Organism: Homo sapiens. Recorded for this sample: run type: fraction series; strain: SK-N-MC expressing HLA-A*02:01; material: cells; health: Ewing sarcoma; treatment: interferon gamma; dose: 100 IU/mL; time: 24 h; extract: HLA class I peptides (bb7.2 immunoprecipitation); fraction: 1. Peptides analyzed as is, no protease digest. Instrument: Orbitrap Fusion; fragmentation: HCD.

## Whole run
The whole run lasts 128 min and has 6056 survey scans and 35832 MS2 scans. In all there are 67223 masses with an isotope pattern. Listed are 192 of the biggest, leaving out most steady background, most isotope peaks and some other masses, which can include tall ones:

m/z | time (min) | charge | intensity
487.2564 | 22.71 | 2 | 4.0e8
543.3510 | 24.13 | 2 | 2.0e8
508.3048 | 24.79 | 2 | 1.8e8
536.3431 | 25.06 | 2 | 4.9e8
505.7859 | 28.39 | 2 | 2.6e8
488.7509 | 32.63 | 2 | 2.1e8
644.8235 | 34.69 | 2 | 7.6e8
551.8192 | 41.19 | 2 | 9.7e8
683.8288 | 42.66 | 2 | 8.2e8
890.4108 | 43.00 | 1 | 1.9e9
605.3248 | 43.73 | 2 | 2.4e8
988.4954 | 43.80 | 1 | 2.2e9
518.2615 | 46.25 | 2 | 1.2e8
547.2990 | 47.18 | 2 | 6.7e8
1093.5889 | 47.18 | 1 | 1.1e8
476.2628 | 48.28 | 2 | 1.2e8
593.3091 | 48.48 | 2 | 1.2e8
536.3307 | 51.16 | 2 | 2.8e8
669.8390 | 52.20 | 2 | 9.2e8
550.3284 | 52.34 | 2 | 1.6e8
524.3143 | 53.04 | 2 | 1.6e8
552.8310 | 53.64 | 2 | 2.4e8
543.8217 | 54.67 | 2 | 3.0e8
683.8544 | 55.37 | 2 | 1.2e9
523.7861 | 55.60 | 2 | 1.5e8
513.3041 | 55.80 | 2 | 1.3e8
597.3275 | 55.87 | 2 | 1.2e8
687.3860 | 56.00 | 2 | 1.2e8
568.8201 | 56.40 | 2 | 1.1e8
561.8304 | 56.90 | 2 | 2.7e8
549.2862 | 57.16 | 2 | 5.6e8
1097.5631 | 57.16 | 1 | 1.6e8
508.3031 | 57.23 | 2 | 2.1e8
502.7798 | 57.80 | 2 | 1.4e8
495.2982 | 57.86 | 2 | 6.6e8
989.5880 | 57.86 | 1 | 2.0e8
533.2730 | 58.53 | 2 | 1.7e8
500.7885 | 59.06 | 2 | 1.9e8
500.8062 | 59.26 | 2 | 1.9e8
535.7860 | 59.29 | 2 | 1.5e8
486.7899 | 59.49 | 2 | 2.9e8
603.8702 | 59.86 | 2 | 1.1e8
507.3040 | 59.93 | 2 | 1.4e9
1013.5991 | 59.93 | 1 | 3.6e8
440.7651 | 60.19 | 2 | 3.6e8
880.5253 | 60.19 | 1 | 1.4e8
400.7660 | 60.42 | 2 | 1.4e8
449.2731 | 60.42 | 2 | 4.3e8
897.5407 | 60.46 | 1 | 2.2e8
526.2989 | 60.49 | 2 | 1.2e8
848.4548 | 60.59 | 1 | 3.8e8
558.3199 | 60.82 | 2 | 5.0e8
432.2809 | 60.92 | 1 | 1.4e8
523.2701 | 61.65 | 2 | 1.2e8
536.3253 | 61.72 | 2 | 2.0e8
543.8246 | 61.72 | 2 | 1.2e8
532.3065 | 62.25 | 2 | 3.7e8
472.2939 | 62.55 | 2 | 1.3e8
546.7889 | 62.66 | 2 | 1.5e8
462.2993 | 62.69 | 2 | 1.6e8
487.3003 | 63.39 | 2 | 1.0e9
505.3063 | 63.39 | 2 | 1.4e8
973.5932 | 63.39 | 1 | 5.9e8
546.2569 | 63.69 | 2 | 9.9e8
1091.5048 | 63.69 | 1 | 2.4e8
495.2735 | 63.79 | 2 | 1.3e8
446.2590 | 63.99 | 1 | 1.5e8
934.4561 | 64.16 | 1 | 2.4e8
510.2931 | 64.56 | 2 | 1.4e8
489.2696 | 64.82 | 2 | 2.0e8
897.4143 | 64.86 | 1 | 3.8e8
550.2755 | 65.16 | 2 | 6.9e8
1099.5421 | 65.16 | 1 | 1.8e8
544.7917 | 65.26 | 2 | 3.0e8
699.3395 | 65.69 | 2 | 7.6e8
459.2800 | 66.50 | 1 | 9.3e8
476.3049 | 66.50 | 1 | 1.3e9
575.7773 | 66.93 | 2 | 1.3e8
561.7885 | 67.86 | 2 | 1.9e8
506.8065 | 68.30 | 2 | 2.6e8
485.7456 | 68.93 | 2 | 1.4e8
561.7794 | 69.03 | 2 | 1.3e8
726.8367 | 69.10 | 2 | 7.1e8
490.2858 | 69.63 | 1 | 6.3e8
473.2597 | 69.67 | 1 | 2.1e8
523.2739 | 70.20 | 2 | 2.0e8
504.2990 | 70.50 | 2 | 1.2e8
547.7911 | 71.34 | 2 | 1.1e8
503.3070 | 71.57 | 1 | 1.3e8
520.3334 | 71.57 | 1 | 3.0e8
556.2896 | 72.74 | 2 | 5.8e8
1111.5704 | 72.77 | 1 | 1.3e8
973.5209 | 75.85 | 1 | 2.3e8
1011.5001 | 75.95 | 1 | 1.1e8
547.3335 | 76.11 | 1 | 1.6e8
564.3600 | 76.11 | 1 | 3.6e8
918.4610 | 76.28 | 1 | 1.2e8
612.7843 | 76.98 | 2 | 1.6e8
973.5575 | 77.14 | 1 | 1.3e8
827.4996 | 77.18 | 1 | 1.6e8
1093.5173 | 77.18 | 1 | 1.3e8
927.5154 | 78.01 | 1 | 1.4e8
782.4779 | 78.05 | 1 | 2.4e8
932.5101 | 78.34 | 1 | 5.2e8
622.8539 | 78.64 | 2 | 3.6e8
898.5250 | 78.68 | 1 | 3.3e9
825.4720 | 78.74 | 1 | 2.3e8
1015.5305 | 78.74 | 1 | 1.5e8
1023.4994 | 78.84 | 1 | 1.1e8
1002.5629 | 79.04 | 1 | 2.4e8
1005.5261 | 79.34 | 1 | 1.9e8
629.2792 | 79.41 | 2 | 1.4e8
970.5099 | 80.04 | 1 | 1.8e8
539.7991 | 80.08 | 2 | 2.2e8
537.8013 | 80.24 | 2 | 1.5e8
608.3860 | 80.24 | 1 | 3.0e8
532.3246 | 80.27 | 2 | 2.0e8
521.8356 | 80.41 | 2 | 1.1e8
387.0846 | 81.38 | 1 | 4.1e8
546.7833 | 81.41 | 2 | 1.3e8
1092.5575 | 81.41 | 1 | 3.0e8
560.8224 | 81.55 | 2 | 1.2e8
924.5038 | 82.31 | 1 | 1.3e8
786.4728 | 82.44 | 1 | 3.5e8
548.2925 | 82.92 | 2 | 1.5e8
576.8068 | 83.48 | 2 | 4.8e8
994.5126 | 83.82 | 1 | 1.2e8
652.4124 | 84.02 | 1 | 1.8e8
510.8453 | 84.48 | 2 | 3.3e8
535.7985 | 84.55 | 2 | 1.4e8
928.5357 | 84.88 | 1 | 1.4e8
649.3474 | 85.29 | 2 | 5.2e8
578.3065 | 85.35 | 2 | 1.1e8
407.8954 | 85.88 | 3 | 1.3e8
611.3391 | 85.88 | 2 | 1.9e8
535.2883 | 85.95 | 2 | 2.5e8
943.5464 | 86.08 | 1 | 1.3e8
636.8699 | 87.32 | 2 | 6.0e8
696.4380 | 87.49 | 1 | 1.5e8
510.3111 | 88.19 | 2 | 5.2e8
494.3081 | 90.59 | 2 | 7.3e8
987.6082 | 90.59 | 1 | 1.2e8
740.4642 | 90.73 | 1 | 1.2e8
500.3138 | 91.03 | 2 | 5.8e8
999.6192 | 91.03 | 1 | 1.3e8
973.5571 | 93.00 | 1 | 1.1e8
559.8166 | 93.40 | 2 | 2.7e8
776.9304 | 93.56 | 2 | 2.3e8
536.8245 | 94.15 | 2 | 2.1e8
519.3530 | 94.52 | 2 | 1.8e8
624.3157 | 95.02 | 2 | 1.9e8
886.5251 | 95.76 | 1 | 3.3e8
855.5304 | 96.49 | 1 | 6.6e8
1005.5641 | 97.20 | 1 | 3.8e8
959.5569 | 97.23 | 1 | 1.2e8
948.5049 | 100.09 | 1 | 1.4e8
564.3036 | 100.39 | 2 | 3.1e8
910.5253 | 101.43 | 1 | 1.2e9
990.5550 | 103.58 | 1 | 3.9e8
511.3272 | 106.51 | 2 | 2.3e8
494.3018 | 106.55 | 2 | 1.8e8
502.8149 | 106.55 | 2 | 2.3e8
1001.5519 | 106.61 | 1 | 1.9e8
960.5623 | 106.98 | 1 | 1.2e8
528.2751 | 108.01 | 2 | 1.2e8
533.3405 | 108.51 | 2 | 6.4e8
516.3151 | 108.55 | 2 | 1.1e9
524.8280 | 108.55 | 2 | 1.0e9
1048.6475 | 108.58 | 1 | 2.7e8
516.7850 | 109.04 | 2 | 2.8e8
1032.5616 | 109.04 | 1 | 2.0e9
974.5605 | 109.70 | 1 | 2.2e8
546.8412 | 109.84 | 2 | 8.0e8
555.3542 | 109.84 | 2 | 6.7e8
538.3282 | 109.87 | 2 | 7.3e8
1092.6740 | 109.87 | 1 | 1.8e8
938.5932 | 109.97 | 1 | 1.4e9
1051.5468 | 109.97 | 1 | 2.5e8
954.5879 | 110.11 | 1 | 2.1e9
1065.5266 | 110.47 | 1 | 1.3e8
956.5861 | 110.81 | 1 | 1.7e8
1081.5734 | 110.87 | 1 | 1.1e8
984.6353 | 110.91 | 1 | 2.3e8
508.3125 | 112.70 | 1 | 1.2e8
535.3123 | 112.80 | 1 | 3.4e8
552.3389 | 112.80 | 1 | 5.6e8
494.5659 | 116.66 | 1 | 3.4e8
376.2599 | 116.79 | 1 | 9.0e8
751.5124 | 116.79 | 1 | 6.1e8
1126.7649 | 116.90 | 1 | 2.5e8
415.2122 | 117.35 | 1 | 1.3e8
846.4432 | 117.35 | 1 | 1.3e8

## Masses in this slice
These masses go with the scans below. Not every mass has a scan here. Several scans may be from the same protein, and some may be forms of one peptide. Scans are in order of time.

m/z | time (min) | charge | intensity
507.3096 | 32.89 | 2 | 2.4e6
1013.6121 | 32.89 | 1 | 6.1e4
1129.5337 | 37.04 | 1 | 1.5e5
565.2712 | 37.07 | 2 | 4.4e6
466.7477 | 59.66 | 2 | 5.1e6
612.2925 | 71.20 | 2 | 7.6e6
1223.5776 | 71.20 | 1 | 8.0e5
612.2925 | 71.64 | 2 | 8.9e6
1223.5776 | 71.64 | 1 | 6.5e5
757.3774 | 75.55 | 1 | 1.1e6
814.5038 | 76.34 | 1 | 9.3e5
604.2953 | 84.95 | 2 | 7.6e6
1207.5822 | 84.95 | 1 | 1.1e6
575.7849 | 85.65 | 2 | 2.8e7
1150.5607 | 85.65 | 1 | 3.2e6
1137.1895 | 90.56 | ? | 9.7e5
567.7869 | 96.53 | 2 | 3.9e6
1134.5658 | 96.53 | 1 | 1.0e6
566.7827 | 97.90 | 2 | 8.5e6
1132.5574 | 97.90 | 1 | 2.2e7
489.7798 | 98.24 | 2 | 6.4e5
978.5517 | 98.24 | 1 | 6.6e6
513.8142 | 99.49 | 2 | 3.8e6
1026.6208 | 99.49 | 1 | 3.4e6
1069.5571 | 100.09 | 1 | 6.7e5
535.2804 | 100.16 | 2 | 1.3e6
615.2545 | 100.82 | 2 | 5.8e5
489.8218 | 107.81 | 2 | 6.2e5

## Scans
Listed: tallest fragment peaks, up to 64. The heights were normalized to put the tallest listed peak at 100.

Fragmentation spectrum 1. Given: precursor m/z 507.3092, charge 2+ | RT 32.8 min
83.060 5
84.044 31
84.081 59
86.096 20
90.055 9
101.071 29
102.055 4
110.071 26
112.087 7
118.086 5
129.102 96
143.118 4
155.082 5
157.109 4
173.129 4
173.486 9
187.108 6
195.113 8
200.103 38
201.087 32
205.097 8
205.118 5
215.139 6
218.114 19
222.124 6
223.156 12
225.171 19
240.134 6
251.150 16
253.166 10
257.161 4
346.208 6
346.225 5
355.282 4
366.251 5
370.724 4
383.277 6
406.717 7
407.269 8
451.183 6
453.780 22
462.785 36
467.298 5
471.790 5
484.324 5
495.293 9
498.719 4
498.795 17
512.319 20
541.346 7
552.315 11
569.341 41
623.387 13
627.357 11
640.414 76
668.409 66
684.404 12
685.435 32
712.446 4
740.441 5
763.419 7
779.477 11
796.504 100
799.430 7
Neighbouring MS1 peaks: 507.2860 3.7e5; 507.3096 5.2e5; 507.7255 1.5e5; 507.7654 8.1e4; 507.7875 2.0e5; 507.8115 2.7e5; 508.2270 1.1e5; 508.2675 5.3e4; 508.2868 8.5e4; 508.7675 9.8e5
Best candidate: RLLEGVKQA - firm, 99%
Identified fragments: [(796.504, "b7"), (640.414, "a6"), (668.409, "b6"), (84.081, "Imm-K-NH3"), (569.341, "b5"), (200.103, "y2-H2O"), (462.785, "b8(2+)"), (201.087, "y2-NH3"), (84.044, "Imm-E-H2O"), (101.071, "Imm-Q"), (453.780, "b8-H2O(2+)"), (86.096, "Imm-L/I"), (512.319, "b4"), (218.114, "y2"), (498.795, "p-NH3(2+)"), (552.315, "b5-NH3"), (779.477, "b7-NH3"), (253.166, "b2-NH3"), (90.055, "y1"), (495.293, "b4-NH3"), (541.346, "a5"), (112.087, "Imm-R-NH3"), (383.277, "b3"), (346.208, "y3"), (484.324, "a4"), (366.251, "b3-NH3"), (102.055, "Imm-E"), (355.282, "a3"), (257.161, "int KQ")]

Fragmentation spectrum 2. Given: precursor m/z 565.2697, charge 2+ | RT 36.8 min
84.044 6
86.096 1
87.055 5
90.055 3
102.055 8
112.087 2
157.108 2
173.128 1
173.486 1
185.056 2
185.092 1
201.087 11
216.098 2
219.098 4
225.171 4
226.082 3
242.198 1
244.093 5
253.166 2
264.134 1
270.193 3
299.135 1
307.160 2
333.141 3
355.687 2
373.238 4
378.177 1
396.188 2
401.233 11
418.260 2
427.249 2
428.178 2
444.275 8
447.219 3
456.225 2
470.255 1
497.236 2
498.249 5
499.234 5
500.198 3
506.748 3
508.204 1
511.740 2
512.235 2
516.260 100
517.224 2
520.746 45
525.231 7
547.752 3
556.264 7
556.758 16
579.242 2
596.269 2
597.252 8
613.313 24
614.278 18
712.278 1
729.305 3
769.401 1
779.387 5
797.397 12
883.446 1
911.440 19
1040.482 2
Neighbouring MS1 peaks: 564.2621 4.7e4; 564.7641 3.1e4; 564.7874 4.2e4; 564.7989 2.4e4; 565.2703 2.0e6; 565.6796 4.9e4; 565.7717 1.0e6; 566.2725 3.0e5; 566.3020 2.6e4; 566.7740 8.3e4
Best candidate: RLMDPPSNEA - firm, 99%
Identified fragments: [(516.260, "b4"), (520.746, "b9(2+)"), (613.313, "b5"), (911.440, "b8"), (614.278, "y6"), (556.758, "p-NH3(2+)"), (797.397, "b7"), (201.087, "y2-H2O"), (401.233, "b3"), (102.055, "Imm-E"), (597.252, "y6-NH3"), (525.231, "int PPSNE"), (556.264, "p-H2O(2+)"), (84.044, "Imm-E-H2O"), (87.055, "Imm-N"), (244.093, "int NE"), (498.249, "b4-H2O"), (779.387, "b7-H2O"), (499.234, "b4-NH3"), (219.098, "y2"), (373.238, "a3"), (729.305, "y7"), (226.082, "int NE-H2O"), (447.219, "b8-H2O(2+)"), (500.198, "y5-NH3"), (90.055, "y1"), (333.141, "y3"), (270.193, "b2"), (512.235, "b9-NH3(2+)"), (253.166, "b2-NH3"), (511.740, "b9-H2O(2+)"), (456.225, "b8(2+)"), (596.269, "y6-H2O"), (307.160, "b5(2+)"), (517.224, "y5"), (396.188, "int PPSN"), (216.098, "int NE-CO"), (355.687, "b6(2+)"), (428.178, "int PSNE"), (112.087, "Imm-R-NH3"), (1040.482, "b9"), (883.446, "a8"), (769.401, "a7"), (242.198, "a2"), (712.278, "y7-NH3"), (299.135, "int PSN"), (185.092, "int PS"), (86.096, "Imm-L/I")]

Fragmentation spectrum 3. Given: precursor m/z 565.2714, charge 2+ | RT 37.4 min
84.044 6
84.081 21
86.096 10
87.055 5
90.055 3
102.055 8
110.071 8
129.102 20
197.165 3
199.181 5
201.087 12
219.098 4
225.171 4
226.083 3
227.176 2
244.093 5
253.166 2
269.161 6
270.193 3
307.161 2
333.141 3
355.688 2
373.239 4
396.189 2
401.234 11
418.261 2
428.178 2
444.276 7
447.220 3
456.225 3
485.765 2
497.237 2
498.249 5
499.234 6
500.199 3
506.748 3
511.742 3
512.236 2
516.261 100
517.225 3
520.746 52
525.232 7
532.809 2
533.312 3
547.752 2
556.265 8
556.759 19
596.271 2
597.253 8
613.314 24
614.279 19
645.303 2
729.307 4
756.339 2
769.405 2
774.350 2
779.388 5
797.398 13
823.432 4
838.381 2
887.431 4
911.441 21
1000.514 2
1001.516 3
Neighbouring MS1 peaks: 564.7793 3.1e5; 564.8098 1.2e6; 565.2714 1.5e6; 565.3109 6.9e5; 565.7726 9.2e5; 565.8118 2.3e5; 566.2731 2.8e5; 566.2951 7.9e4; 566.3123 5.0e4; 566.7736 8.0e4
Same precursor as scan 2. Recurring here: scan 2's b8(2+), b9(2+), y1, y2, y3, y5, y6 and y7.
Best candidate: RLMDPPSNEA - firm, 99%
Identified fragments: [(516.261, "b4"), (520.746, "b9(2+)"), (613.314, "b5"), (911.441, "b8"), (614.279, "y6"), (556.759, "p-NH3(2+)"), (797.398, "b7"), (201.087, "y2-H2O"), (401.234, "b3"), (86.096, "Imm-L/I"), (102.055, "Imm-E"), (556.265, "p-H2O(2+)"), (597.253, "y6-NH3"), (525.232, "int PPSNE"), (499.234, "b4-NH3"), (84.044, "Imm-E-H2O"), (779.388, "b7-H2O"), (498.249, "b4-H2O"), (87.055, "Imm-N"), (244.093, "int NE"), (219.098, "y2"), (729.307, "y7"), (373.239, "a3"), (333.141, "y3"), (226.083, "int NE-H2O"), (270.193, "b2"), (500.199, "y5-NH3"), (517.225, "y5"), (447.220, "b8-H2O(2+)"), (456.225, "b8(2+)"), (90.055, "y1"), (511.742, "b9-H2O(2+)"), (307.161, "b5(2+)"), (396.189, "int PPSN"), (253.166, "b2-NH3"), (428.178, "int PSNE"), (512.236, "b9-NH3(2+)"), (355.688, "b6(2+)"), (596.271, "y6-H2O"), (769.405, "a7")]
Probable second peptide in the scan: KLLETM[+15.9949]QHL [z=2] - y2 269.161, y5 645.303, y6 774.350, y7 887.431, y8 1000.514

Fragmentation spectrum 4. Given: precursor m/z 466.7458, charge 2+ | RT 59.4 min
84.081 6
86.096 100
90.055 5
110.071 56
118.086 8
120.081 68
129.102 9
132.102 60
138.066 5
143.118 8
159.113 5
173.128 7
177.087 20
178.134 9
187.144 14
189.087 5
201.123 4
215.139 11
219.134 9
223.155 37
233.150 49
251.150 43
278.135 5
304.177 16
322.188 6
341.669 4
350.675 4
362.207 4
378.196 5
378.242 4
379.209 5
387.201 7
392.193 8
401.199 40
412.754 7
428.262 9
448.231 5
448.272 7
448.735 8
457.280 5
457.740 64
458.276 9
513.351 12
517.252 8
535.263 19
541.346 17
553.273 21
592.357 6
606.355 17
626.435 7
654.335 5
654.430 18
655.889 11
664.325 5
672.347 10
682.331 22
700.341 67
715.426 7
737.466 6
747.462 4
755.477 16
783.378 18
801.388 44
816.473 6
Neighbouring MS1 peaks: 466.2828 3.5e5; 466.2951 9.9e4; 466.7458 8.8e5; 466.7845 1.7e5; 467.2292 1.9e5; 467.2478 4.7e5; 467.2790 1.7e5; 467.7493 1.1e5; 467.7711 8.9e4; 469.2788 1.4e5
Best candidate: HLAGSSFTL - firm, 99%
Identified fragments: [(86.096, "Imm-L/I"), (120.081, "Imm-F"), (700.341, "b7"), (457.740, "p-H2O(2+)"), (132.102, "y1"), (110.071, "Imm-H"), (233.150, "y2"), (801.388, "b8"), (251.150, "b2"), (401.199, "b8(2+)"), (223.155, "a2"), (553.273, "b6"), (535.263, "b6-H2O"), (783.378, "b8-H2O"), (304.177, "b3-H2O"), (215.139, "y2-H2O"), (672.347, "a7"), (392.193, "b8-H2O(2+)"), (322.188, "b3"), (664.325, "y7-H2O"), (448.231, "b5-H2O"), (379.209, "b4"), (341.669, "b7-H2O(2+)"), (350.675, "b7(2+)"), (362.207, "y3-H2O")]
Probable second peptide in the scan: RLASILTSA [z=2] - y1 90.055, y2 177.087, y3 278.135, b4 428.262, b5 541.346, b6 654.430, b7 755.477

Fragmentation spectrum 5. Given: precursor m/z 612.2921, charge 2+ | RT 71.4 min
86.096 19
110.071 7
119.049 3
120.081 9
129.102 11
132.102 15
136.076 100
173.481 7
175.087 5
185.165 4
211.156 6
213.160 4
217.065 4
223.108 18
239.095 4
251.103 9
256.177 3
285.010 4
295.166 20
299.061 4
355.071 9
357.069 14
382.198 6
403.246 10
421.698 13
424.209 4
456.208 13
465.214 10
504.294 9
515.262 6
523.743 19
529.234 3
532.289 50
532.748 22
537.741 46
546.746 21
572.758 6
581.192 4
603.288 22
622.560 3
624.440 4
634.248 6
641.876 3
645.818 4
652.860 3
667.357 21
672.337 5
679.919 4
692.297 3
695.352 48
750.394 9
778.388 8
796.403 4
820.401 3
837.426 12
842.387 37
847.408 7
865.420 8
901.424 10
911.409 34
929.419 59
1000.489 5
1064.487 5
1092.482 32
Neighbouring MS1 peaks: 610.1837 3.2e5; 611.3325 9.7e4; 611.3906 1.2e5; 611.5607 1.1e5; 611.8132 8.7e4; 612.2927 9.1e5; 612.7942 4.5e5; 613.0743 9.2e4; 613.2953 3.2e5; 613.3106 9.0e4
Best candidate: RVFEYM[+15.9949]SYL - firm, 99%
Identified fragments: [(136.076, "Imm-Y"), (929.419, "b7"), (532.289, "b4"), (695.352, "b5"), (537.741, "b8-H2O(2+)"), (842.387, "b6"), (911.409, "b7-H2O"), (1092.482, "b8"), (603.288, "p-H2O(2+)"), (546.746, "b8(2+)"), (667.357, "a5"), (295.166, "y2"), (86.096, "Imm-L/I"), (223.108, "int SY-CO"), (132.102, "y1"), (421.698, "b6(2+)"), (456.208, "b7-H2O(2+)"), (403.246, "b3"), (901.424, "a7"), (465.214, "b7(2+)"), (504.294, "a4"), (120.081, "Imm-F"), (251.103, "int SY"), (865.420, "b7-CH4SO"), (778.388, "b6-CH4SO"), (382.198, "y3"), (515.262, "b4-NH3"), (1064.487, "a8"), (692.297, "y5"), (256.177, "b2"), (529.234, "y4")]

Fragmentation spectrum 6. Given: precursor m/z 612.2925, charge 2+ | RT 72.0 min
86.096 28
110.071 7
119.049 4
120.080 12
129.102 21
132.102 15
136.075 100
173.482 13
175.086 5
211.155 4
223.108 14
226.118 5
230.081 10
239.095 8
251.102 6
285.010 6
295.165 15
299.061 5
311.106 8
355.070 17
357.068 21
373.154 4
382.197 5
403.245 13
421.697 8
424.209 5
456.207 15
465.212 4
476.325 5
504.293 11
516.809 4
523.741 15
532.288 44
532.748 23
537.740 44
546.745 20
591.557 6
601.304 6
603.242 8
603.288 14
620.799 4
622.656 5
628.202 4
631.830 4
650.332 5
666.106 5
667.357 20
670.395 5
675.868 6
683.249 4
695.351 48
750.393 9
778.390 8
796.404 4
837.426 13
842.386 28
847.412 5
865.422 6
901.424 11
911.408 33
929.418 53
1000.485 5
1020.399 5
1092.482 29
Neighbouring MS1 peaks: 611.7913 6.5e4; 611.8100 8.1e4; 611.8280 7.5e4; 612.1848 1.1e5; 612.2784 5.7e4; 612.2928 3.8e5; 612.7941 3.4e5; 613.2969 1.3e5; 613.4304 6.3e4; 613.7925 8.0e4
The same precursor as scan 5. Recurring here: that scan's b6(2+), b7, b7(2+), b8, b8(2+), y1, y2 and y3.
Best candidate: RVFEYM[+15.9949]SYL - firm, 99%
Identified fragments: [(136.075, "Imm-Y"), (929.418, "b7"), (695.351, "b5"), (532.288, "b4"), (537.740, "b8-H2O(2+)"), (911.408, "b7-H2O"), (1092.482, "b8"), (86.096, "Imm-L/I"), (842.386, "b6"), (667.357, "a5"), (546.745, "b8(2+)"), (295.165, "y2"), (132.102, "y1"), (456.207, "b7-H2O(2+)"), (223.108, "int SY-CO"), (603.288, "p-H2O(2+)"), (403.245, "b3"), (120.080, "Imm-F"), (504.293, "a4"), (901.424, "a7"), (311.106, "int YM[+15.9949]"), (421.697, "b6(2+)"), (778.390, "b6-CH4SO"), (251.102, "int SY"), (865.422, "b7-CH4SO"), (382.197, "y3"), (465.212, "b7(2+)")]

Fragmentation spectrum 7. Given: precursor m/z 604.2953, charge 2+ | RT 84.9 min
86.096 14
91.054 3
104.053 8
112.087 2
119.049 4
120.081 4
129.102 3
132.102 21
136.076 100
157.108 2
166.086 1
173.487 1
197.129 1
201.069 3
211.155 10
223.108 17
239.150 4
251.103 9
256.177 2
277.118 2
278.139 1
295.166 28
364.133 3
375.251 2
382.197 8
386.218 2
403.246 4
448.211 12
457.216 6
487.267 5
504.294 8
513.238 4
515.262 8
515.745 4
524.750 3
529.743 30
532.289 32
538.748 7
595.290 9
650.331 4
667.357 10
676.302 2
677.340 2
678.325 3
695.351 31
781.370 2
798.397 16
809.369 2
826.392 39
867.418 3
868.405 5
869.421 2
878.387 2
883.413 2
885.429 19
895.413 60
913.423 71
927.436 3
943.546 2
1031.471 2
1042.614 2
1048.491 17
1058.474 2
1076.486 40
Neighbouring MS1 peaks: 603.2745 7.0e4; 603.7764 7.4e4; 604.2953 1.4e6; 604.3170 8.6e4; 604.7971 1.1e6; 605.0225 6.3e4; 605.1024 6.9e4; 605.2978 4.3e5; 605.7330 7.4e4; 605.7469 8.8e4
Compared with scan 5, the neutral mass is about 15.99 Da lighter. The peaks in common include that scan's b2, b3, b4, b5, y1, y2 and y3. Moved by the same mass, divided by the ion's charge: that scan's b6 to 826.392, b7 to 913.423, b7(2+) to 457.216, b8 to 1076.486, b8(2+) to 538.748.
Best candidate: RVFEYMSYL - firm, 99%
Identified fragments: [(136.076, "Imm-Y"), (913.423, "b7"), (895.413, "b7-H2O"), (1076.486, "b8"), (826.392, "b6"), (532.289, "b4"), (695.351, "b5"), (529.743, "b8-H2O(2+)"), (295.166, "y2"), (132.102, "y1"), (885.429, "a7"), (223.108, "int SY-CO"), (1048.491, "a8"), (798.397, "a6"), (86.096, "Imm-L/I"), (448.211, "b7-H2O(2+)"), (667.357, "a5"), (595.290, "p-H2O(2+)"), (251.103, "int SY"), (104.053, "Imm-M"), (515.262, "b4-NH3"), (382.197, "y3"), (504.294, "a4"), (538.748, "b8(2+)"), (457.216, "b7(2+)"), (403.246, "b3"), (120.081, "Imm-F"), (513.238, "y4"), (239.150, "b2-NH3"), (678.325, "b5-NH3"), (277.118, "int FE"), (677.340, "b5-H2O"), (375.251, "a3"), (256.177, "b2"), (112.087, "Imm-R-NH3"), (676.302, "y5"), (1058.474, "b8-H2O"), (386.218, "b3-NH3"), (809.369, "b6-NH3")]

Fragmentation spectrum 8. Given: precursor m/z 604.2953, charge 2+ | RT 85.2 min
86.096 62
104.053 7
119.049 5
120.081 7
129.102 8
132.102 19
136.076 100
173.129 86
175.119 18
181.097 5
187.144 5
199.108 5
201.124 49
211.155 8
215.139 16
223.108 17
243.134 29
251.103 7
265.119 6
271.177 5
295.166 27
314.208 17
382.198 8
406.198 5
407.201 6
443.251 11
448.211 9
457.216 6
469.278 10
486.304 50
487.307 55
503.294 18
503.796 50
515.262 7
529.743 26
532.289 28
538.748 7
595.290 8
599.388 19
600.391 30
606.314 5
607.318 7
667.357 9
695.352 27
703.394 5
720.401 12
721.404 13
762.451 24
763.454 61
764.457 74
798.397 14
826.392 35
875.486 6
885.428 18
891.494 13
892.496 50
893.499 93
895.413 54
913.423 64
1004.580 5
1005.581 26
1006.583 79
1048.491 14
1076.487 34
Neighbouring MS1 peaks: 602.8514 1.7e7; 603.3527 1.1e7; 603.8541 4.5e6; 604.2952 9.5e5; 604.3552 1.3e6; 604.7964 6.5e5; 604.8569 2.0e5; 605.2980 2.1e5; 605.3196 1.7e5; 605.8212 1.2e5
The same precursor as scan 7 and at about the same time. Recurring here: scan 7's b6, b7, b7(2+), b8, b8(2+), y1, y2 and y3.
Best candidate: RVFEYMSYL - firm, 98%
Identified fragments: [(136.076, "Imm-Y"), (913.423, "b7"), (86.096, "Imm-L/I"), (895.413, "b7-H2O"), (826.392, "b6"), (1076.487, "b8"), (532.289, "b4"), (295.166, "y2"), (695.352, "b5"), (529.743, "b8-H2O(2+)"), (132.102, "y1"), (885.428, "a7"), (1048.491, "a8"), (798.397, "a6"), (448.211, "b7-H2O(2+)"), (667.357, "a5"), (595.290, "p-H2O(2+)"), (382.198, "y3"), (104.053, "Imm-M"), (538.748, "b8(2+)"), (515.262, "b4-NH3"), (120.081, "Imm-F"), (457.216, "b7(2+)")]
Probable second peptide in the scan: SIIEYLPTLR [z=2] - y1 175.119, b2 201.124, b3 314.208, b4 443.251, y4 486.304, y5 599.388, b5 606.314, y6 762.451, y7 891.494, y8 1004.580

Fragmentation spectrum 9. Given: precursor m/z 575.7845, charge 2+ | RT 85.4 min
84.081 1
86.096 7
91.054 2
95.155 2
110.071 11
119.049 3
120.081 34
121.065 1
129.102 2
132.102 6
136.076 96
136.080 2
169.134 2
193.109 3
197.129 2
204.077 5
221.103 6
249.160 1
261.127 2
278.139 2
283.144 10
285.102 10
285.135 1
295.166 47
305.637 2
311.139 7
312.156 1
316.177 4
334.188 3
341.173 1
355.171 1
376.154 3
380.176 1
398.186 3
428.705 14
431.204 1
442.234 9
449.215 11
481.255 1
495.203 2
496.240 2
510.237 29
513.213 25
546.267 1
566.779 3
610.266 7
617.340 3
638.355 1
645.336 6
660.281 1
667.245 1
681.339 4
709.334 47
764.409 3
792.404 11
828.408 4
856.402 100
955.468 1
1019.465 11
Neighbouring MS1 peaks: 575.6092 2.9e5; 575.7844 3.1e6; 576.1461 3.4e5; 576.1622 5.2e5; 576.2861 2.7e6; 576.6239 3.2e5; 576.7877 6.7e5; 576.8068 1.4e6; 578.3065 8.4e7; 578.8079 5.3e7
Best candidate: HM[+15.9949]LDPVFYL - firm, 99%
Identified fragments: [(856.402, "b7"), (136.076, "Imm-Y"), (709.334, "b6"), (295.166, "y2"), (120.081, "Imm-F"), (510.237, "b8(2+)"), (513.213, "b4"), (428.705, "b7(2+)"), (449.215, "b4-CH4SO"), (1019.465, "b8"), (792.404, "b7-CH4SO"), (110.071, "Imm-H"), (285.102, "b2"), (283.144, "int FY-CO"), (442.234, "y3"), (86.096, "Imm-L/I"), (610.266, "b5"), (311.139, "int FY"), (132.102, "y1"), (645.336, "b6-CH4SO"), (221.103, "b2-CH4SO"), (681.339, "a6"), (828.408, "a7"), (566.779, "p-H2O(2+)"), (334.188, "b3-CH4SO"), (398.186, "b3"), (376.154, "int M[+15.9949]LD"), (169.134, "int PV-CO"), (197.129, "int PV"), (261.127, "int M[+15.9949]L"), (305.637, "b5(2+)"), (495.203, "b4-H2O"), (380.176, "b3-H2O"), (955.468, "b8-CH4SO"), (546.267, "b5-CH4SO"), (638.355, "y5"), (355.171, "b6(2+)"), (312.156, "int DPV")]

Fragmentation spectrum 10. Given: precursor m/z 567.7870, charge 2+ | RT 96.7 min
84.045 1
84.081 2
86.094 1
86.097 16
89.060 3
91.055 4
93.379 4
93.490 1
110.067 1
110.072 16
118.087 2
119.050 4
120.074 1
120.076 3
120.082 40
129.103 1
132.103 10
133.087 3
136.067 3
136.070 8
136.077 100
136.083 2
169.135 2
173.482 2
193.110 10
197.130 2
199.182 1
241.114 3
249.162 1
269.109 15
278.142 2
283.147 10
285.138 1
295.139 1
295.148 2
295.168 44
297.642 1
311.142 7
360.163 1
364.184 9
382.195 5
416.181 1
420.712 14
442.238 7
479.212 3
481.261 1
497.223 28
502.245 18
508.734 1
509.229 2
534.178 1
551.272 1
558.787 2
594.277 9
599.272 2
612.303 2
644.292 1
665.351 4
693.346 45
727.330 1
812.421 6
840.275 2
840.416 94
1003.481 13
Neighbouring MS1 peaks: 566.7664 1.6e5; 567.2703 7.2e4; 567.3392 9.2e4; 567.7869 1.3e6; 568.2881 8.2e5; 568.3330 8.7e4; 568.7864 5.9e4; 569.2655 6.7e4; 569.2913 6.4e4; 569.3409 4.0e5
Against scan 9, this peptide measures about 15.99 Da lighter. Recurring here: scan 9's y1, y2 and y3. Shifted by that mass, divided by the ion's charge: that scan's b2 to 269.109, b3 to 382.195, b4 to 497.223, b5 to 594.277, b5(2+) to 297.642.
Best candidate: HMLDPVFYL - firm, 99%
Identified fragments: [(136.077, "Imm-Y"), (840.416, "b7"), (693.346, "b6"), (295.168, "y2"), (120.082, "Imm-F"), (497.223, "b4"), (502.245, "b8(2+)"), (110.072, "Imm-H"), (86.097, "Imm-L/I"), (269.109, "b2"), (420.712, "b7(2+)"), (1003.481, "b8"), (132.103, "y1"), (283.147, "int FY-CO"), (594.277, "b5"), (364.184, "b3-H2O"), (311.142, "int FY"), (442.238, "y3"), (812.421, "a7"), (382.195, "b3"), (665.351, "a6"), (241.114, "a2"), (479.212, "b4-H2O"), (558.787, "p-H2O(2+)"), (197.130, "int PV"), (169.135, "int PV-CO"), (360.163, "int MLD"), (297.642, "b5(2+)")]

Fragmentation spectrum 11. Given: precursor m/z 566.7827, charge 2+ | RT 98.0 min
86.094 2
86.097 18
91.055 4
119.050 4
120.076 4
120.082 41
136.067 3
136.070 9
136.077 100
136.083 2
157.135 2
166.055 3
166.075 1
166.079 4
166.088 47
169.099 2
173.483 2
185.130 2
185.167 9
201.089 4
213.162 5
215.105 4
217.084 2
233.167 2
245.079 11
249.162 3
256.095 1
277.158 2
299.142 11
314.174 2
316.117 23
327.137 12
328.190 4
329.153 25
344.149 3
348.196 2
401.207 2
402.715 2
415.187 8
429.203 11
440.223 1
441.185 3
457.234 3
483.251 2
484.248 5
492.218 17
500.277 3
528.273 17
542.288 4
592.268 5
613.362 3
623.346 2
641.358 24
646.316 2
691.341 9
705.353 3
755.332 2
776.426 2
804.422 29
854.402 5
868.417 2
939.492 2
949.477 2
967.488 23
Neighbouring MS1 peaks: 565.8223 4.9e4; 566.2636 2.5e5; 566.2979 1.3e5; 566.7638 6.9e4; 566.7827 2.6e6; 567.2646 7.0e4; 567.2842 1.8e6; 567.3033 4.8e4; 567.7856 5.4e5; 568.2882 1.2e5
Best candidate: IVDEAIYYF - firm, 99%
Identified fragments: [(136.077, "Imm-Y"), (166.088, "y1"), (120.082, "Imm-F"), (804.422, "b7"), (329.153, "y2"), (641.358, "b6"), (967.488, "b8"), (316.117, "int DEA"), (86.097, "Imm-L/I"), (528.273, "b5"), (492.218, "y3"), (327.137, "int YY"), (429.203, "int DEAI"), (299.142, "int YY-CO"), (245.079, "int DE"), (185.167, "a2"), (415.187, "int VDEA"), (213.162, "b2"), (215.105, "int VD"), (328.190, "b3"), (201.089, "int EA"), (344.149, "int VDE"), (500.277, "a5"), (249.162, "int IY-CO"), (457.234, "b4"), (613.362, "a6"), (314.174, "int EAI"), (277.158, "int IY"), (776.426, "a7"), (939.492, "a8"), (348.196, "int AIY"), (185.130, "int AI"), (157.135, "int AI-CO"), (949.477, "b8-H2O"), (217.084, "int DE-CO"), (623.346, "b6-H2O"), (440.223, "int IYY")]

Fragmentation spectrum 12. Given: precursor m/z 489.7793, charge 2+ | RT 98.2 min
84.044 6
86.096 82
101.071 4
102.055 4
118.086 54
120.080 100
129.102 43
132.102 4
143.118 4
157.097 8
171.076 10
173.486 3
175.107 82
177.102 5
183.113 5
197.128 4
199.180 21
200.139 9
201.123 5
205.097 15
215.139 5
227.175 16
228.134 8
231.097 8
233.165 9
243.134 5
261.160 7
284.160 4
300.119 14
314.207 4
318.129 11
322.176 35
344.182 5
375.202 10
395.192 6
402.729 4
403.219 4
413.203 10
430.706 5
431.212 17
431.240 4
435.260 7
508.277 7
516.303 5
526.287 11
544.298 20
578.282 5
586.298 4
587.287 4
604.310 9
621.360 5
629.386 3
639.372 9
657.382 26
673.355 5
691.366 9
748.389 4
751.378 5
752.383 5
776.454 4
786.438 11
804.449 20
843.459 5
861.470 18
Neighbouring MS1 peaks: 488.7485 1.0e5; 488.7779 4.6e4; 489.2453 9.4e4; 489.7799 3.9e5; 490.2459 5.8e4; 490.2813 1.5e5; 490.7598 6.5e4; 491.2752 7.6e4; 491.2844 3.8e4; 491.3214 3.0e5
Best candidate: ILSTEIFGV - firm, 99%
Identified fragments: [(120.080, "Imm-F"), (86.096, "Imm-L/I"), (175.107, "y2"), (118.086, "y1"), (322.176, "y3"), (657.382, "b6"), (199.180, "a2"), (544.298, "b5"), (804.449, "b7"), (861.470, "b8"), (431.212, "int LSTE"), (227.175, "b2"), (205.097, "int FG"), (300.119, "int STE-H2O"), (318.129, "int STE"), (526.287, "b5-H2O"), (786.438, "b7-H2O"), (639.372, "b6-H2O"), (233.165, "int IF-CO"), (231.097, "int TE"), (157.097, "y2-H2O"), (261.160, "int IF"), (435.260, "y4"), (84.044, "Imm-E-H2O"), (344.182, "int TEI"), (843.459, "b8-H2O"), (752.383, "y7"), (243.134, "int EI"), (177.102, "int FG-CO"), (201.123, "int LS"), (183.113, "int LS-H2O"), (215.139, "int EI-CO"), (516.303, "a5"), (314.207, "b3"), (102.055, "Imm-E"), (776.454, "a7"), (629.386, "a6")]
Probable second peptide in the scan: NLFPGGFQV [z=2] - b2 228.134, b3 375.202, b6 586.298, y6 604.310, y7 751.378

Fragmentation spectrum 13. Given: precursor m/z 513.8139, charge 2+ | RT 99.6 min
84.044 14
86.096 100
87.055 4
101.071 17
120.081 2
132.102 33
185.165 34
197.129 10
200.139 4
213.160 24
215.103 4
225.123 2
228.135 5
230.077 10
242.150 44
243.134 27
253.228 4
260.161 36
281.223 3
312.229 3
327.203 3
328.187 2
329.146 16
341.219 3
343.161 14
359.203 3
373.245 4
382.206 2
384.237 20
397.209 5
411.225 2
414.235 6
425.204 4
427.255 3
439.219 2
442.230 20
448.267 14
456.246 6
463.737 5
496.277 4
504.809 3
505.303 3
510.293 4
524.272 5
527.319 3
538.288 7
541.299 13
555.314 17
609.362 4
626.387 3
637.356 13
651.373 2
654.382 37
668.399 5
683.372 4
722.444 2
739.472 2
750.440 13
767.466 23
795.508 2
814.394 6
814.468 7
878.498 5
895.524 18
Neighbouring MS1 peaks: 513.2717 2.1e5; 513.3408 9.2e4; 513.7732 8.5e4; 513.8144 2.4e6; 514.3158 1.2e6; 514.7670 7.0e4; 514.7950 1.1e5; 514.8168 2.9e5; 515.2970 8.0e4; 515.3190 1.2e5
Best candidate: VIVDNLIQL - firm, 99%
Identified fragments: [(86.096, "Imm-L/I"), (242.150, "y2-H2O"), (654.382, "b6"), (260.161, "y2"), (185.165, "a2"), (132.102, "y1"), (243.134, "y2-NH3"), (213.160, "b2"), (767.466, "b7"), (442.230, "int IVDN"), (895.524, "b8"), (101.071, "Imm-Q"), (329.146, "int VDN"), (84.044, "Imm-Q-NH3"), (343.161, "int DNL"), (637.356, "b6-NH3"), (541.299, "b5"), (750.440, "b7-NH3"), (230.077, "int DN"), (814.468, "y7"), (456.246, "int DNLI"), (878.498, "b8-NH3"), (524.272, "b5-NH3"), (228.135, "int NL"), (215.103, "int VD"), (373.245, "y3"), (200.139, "int NL-CO"), (87.055, "Imm-N"), (626.387, "a6"), (505.303, "p-NH3(2+)"), (341.219, "int NLI"), (312.229, "b3"), (427.255, "b4"), (504.809, "p-H2O(2+)"), (739.472, "a7"), (328.187, "int IVD")]

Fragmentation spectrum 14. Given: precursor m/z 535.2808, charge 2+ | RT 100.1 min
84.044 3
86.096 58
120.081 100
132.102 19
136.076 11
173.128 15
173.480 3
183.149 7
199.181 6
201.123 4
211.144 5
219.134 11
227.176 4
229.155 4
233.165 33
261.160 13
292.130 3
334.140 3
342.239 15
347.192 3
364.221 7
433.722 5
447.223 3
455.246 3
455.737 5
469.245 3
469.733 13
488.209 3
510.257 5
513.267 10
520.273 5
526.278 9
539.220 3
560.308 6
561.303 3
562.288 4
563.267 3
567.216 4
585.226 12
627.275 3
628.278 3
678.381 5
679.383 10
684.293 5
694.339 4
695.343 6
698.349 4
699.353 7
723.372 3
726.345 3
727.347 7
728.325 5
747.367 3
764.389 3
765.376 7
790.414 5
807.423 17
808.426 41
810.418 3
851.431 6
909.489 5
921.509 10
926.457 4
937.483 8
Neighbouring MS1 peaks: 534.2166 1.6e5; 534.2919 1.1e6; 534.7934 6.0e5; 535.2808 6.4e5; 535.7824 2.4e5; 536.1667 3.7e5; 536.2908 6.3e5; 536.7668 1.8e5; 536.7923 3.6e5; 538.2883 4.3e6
Best candidate: LLDAFYQSL - good, 85%
Identified fragments: [(120.081, "Imm-F"), (86.096, "Imm-L/I"), (132.102, "y1"), (136.076, "Imm-Y"), (219.134, "y2"), (526.278, "p-H2O(2+)"), (560.308, "b5"), (851.431, "b7"), (199.181, "a2"), (510.257, "y4"), (227.176, "b2"), (201.123, "y2-H2O"), (84.044, "Imm-Q-NH3"), (447.223, "int LDAF"), (334.140, "int DAF"), (292.130, "int YQ"), (723.372, "b6"), (347.192, "y3")]

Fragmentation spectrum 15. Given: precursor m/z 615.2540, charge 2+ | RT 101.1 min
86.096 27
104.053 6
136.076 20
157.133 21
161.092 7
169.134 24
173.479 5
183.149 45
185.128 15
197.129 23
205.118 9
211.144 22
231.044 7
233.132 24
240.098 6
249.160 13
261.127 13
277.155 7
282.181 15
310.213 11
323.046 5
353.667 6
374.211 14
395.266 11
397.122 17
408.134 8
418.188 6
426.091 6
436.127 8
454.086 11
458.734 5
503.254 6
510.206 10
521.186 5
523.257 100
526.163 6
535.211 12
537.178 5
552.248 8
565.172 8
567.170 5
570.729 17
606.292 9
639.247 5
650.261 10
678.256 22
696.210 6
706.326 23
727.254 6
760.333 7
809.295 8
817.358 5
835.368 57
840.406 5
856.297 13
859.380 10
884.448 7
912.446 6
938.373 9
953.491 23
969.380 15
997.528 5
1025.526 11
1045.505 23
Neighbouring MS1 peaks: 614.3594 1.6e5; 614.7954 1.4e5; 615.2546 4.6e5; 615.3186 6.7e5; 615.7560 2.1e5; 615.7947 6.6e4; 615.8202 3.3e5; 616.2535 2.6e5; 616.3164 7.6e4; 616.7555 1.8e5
Best candidate: none found

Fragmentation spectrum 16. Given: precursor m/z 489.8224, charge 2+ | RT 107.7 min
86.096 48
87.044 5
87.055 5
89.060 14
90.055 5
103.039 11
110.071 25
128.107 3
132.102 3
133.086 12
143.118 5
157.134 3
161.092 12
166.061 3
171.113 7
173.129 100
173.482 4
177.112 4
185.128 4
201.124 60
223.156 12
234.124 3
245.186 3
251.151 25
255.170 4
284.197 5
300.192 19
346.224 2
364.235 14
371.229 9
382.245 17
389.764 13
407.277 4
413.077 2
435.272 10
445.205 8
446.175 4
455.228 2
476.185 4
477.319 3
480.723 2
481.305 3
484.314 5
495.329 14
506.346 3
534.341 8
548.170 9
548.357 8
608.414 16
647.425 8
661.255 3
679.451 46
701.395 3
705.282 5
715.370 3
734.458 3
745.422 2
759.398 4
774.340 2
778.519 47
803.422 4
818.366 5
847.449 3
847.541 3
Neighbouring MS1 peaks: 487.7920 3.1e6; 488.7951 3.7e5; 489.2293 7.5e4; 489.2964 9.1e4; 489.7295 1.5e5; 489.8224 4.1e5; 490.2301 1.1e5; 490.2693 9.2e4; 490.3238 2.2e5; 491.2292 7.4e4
Best candidate: SLVAILHLL - firm, 99%
Identified fragments: [(173.129, "a2"), (201.124, "b2"), (86.096, "Imm-L/I"), (778.519, "y7"), (679.451, "y6"), (110.071, "Imm-H"), (251.151, "int LH"), (300.192, "b3"), (382.245, "y3"), (608.414, "y5"), (495.329, "y4"), (364.235, "y3-H2O"), (389.764, "y7(2+)"), (223.156, "int LH-CO"), (435.272, "int AILH"), (371.229, "b4"), (171.113, "int VA"), (143.118, "int VA-CO"), (484.314, "b5"), (284.197, "int LVA"), (185.128, "int AI"), (477.319, "y4-H2O"), (132.102, "y1"), (245.186, "y2"), (481.305, "p-NH3(2+)"), (847.541, "b8"), (157.134, "int AI-CO"), (734.458, "b7")]

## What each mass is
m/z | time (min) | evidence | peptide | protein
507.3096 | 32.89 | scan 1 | RLLEGVKQA | MRPL37
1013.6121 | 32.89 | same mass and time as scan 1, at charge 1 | RLLEGVKQA | MRPL37
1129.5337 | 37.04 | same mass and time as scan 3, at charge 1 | RLMDPPSNEA | DHX36
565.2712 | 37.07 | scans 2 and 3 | RLMDPPSNEA | DHX36
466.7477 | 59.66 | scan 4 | HLAGSSFTL | ATP10D
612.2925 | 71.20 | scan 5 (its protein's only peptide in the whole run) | RVFEYM[+15.9949]SYL | ZNF581 (rests on one peptide)
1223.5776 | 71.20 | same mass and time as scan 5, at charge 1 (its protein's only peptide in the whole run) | RVFEYM[+15.9949]SYL | ZNF581 (rests on one peptide)
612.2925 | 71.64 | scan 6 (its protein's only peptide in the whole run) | RVFEYM[+15.9949]SYL | ZNF581 (rests on one peptide)
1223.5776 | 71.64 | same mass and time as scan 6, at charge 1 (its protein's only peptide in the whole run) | RVFEYM[+15.9949]SYL | ZNF581 (rests on one peptide)
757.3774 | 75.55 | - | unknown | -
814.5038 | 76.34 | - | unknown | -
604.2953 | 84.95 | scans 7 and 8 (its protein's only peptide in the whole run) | RVFEYMSYL | ZNF581 (rests on one peptide)
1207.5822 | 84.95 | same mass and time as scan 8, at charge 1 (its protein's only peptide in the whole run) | RVFEYMSYL | ZNF581 (rests on one peptide)
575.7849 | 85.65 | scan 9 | HM[+15.9949]LDPVFYL | ATP10D
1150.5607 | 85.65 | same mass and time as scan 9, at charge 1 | HM[+15.9949]LDPVFYL | ATP10D
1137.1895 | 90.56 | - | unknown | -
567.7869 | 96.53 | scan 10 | HMLDPVFYL | ATP10D
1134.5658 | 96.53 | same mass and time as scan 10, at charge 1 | HMLDPVFYL | ATP10D
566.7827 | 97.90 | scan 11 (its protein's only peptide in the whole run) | IVDEAIYYF | ARPC3 (rests on one peptide)
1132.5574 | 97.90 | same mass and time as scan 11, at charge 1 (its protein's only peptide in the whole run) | IVDEAIYYF | ARPC3 (rests on one peptide)
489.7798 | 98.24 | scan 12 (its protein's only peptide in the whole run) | ILSTEIFGV | TOP6BL (rests on one peptide)
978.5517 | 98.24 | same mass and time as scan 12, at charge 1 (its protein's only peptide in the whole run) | ILSTEIFGV | TOP6BL (rests on one peptide)
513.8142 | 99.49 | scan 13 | VIVDNLIQL | MRPL37
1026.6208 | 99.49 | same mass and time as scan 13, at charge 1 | VIVDNLIQL | MRPL37
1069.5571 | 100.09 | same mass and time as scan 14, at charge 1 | LLDAFYQSL | ATP10D
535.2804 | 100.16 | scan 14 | LLDAFYQSL | ATP10D
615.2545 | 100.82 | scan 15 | unknown | -
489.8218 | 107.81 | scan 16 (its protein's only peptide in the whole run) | SLVAILHLL | PARVA (rests on one peptide)

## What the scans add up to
- Scans 1 and 13: 2 peptides of Large ribosomal subunit protein mL37 (MRPL37, Q9BZE1). These scans cover residues 112-120 and 179-187 of its 423 residues.
- Scans 4, 9, 10 and 14: 3 peptides of Phospholipid-transporting ATPase VD (ATP10D, Q9P241). These scans cover residues 516-524, 1200-1208 and 1293-1301 of its 1426 residues.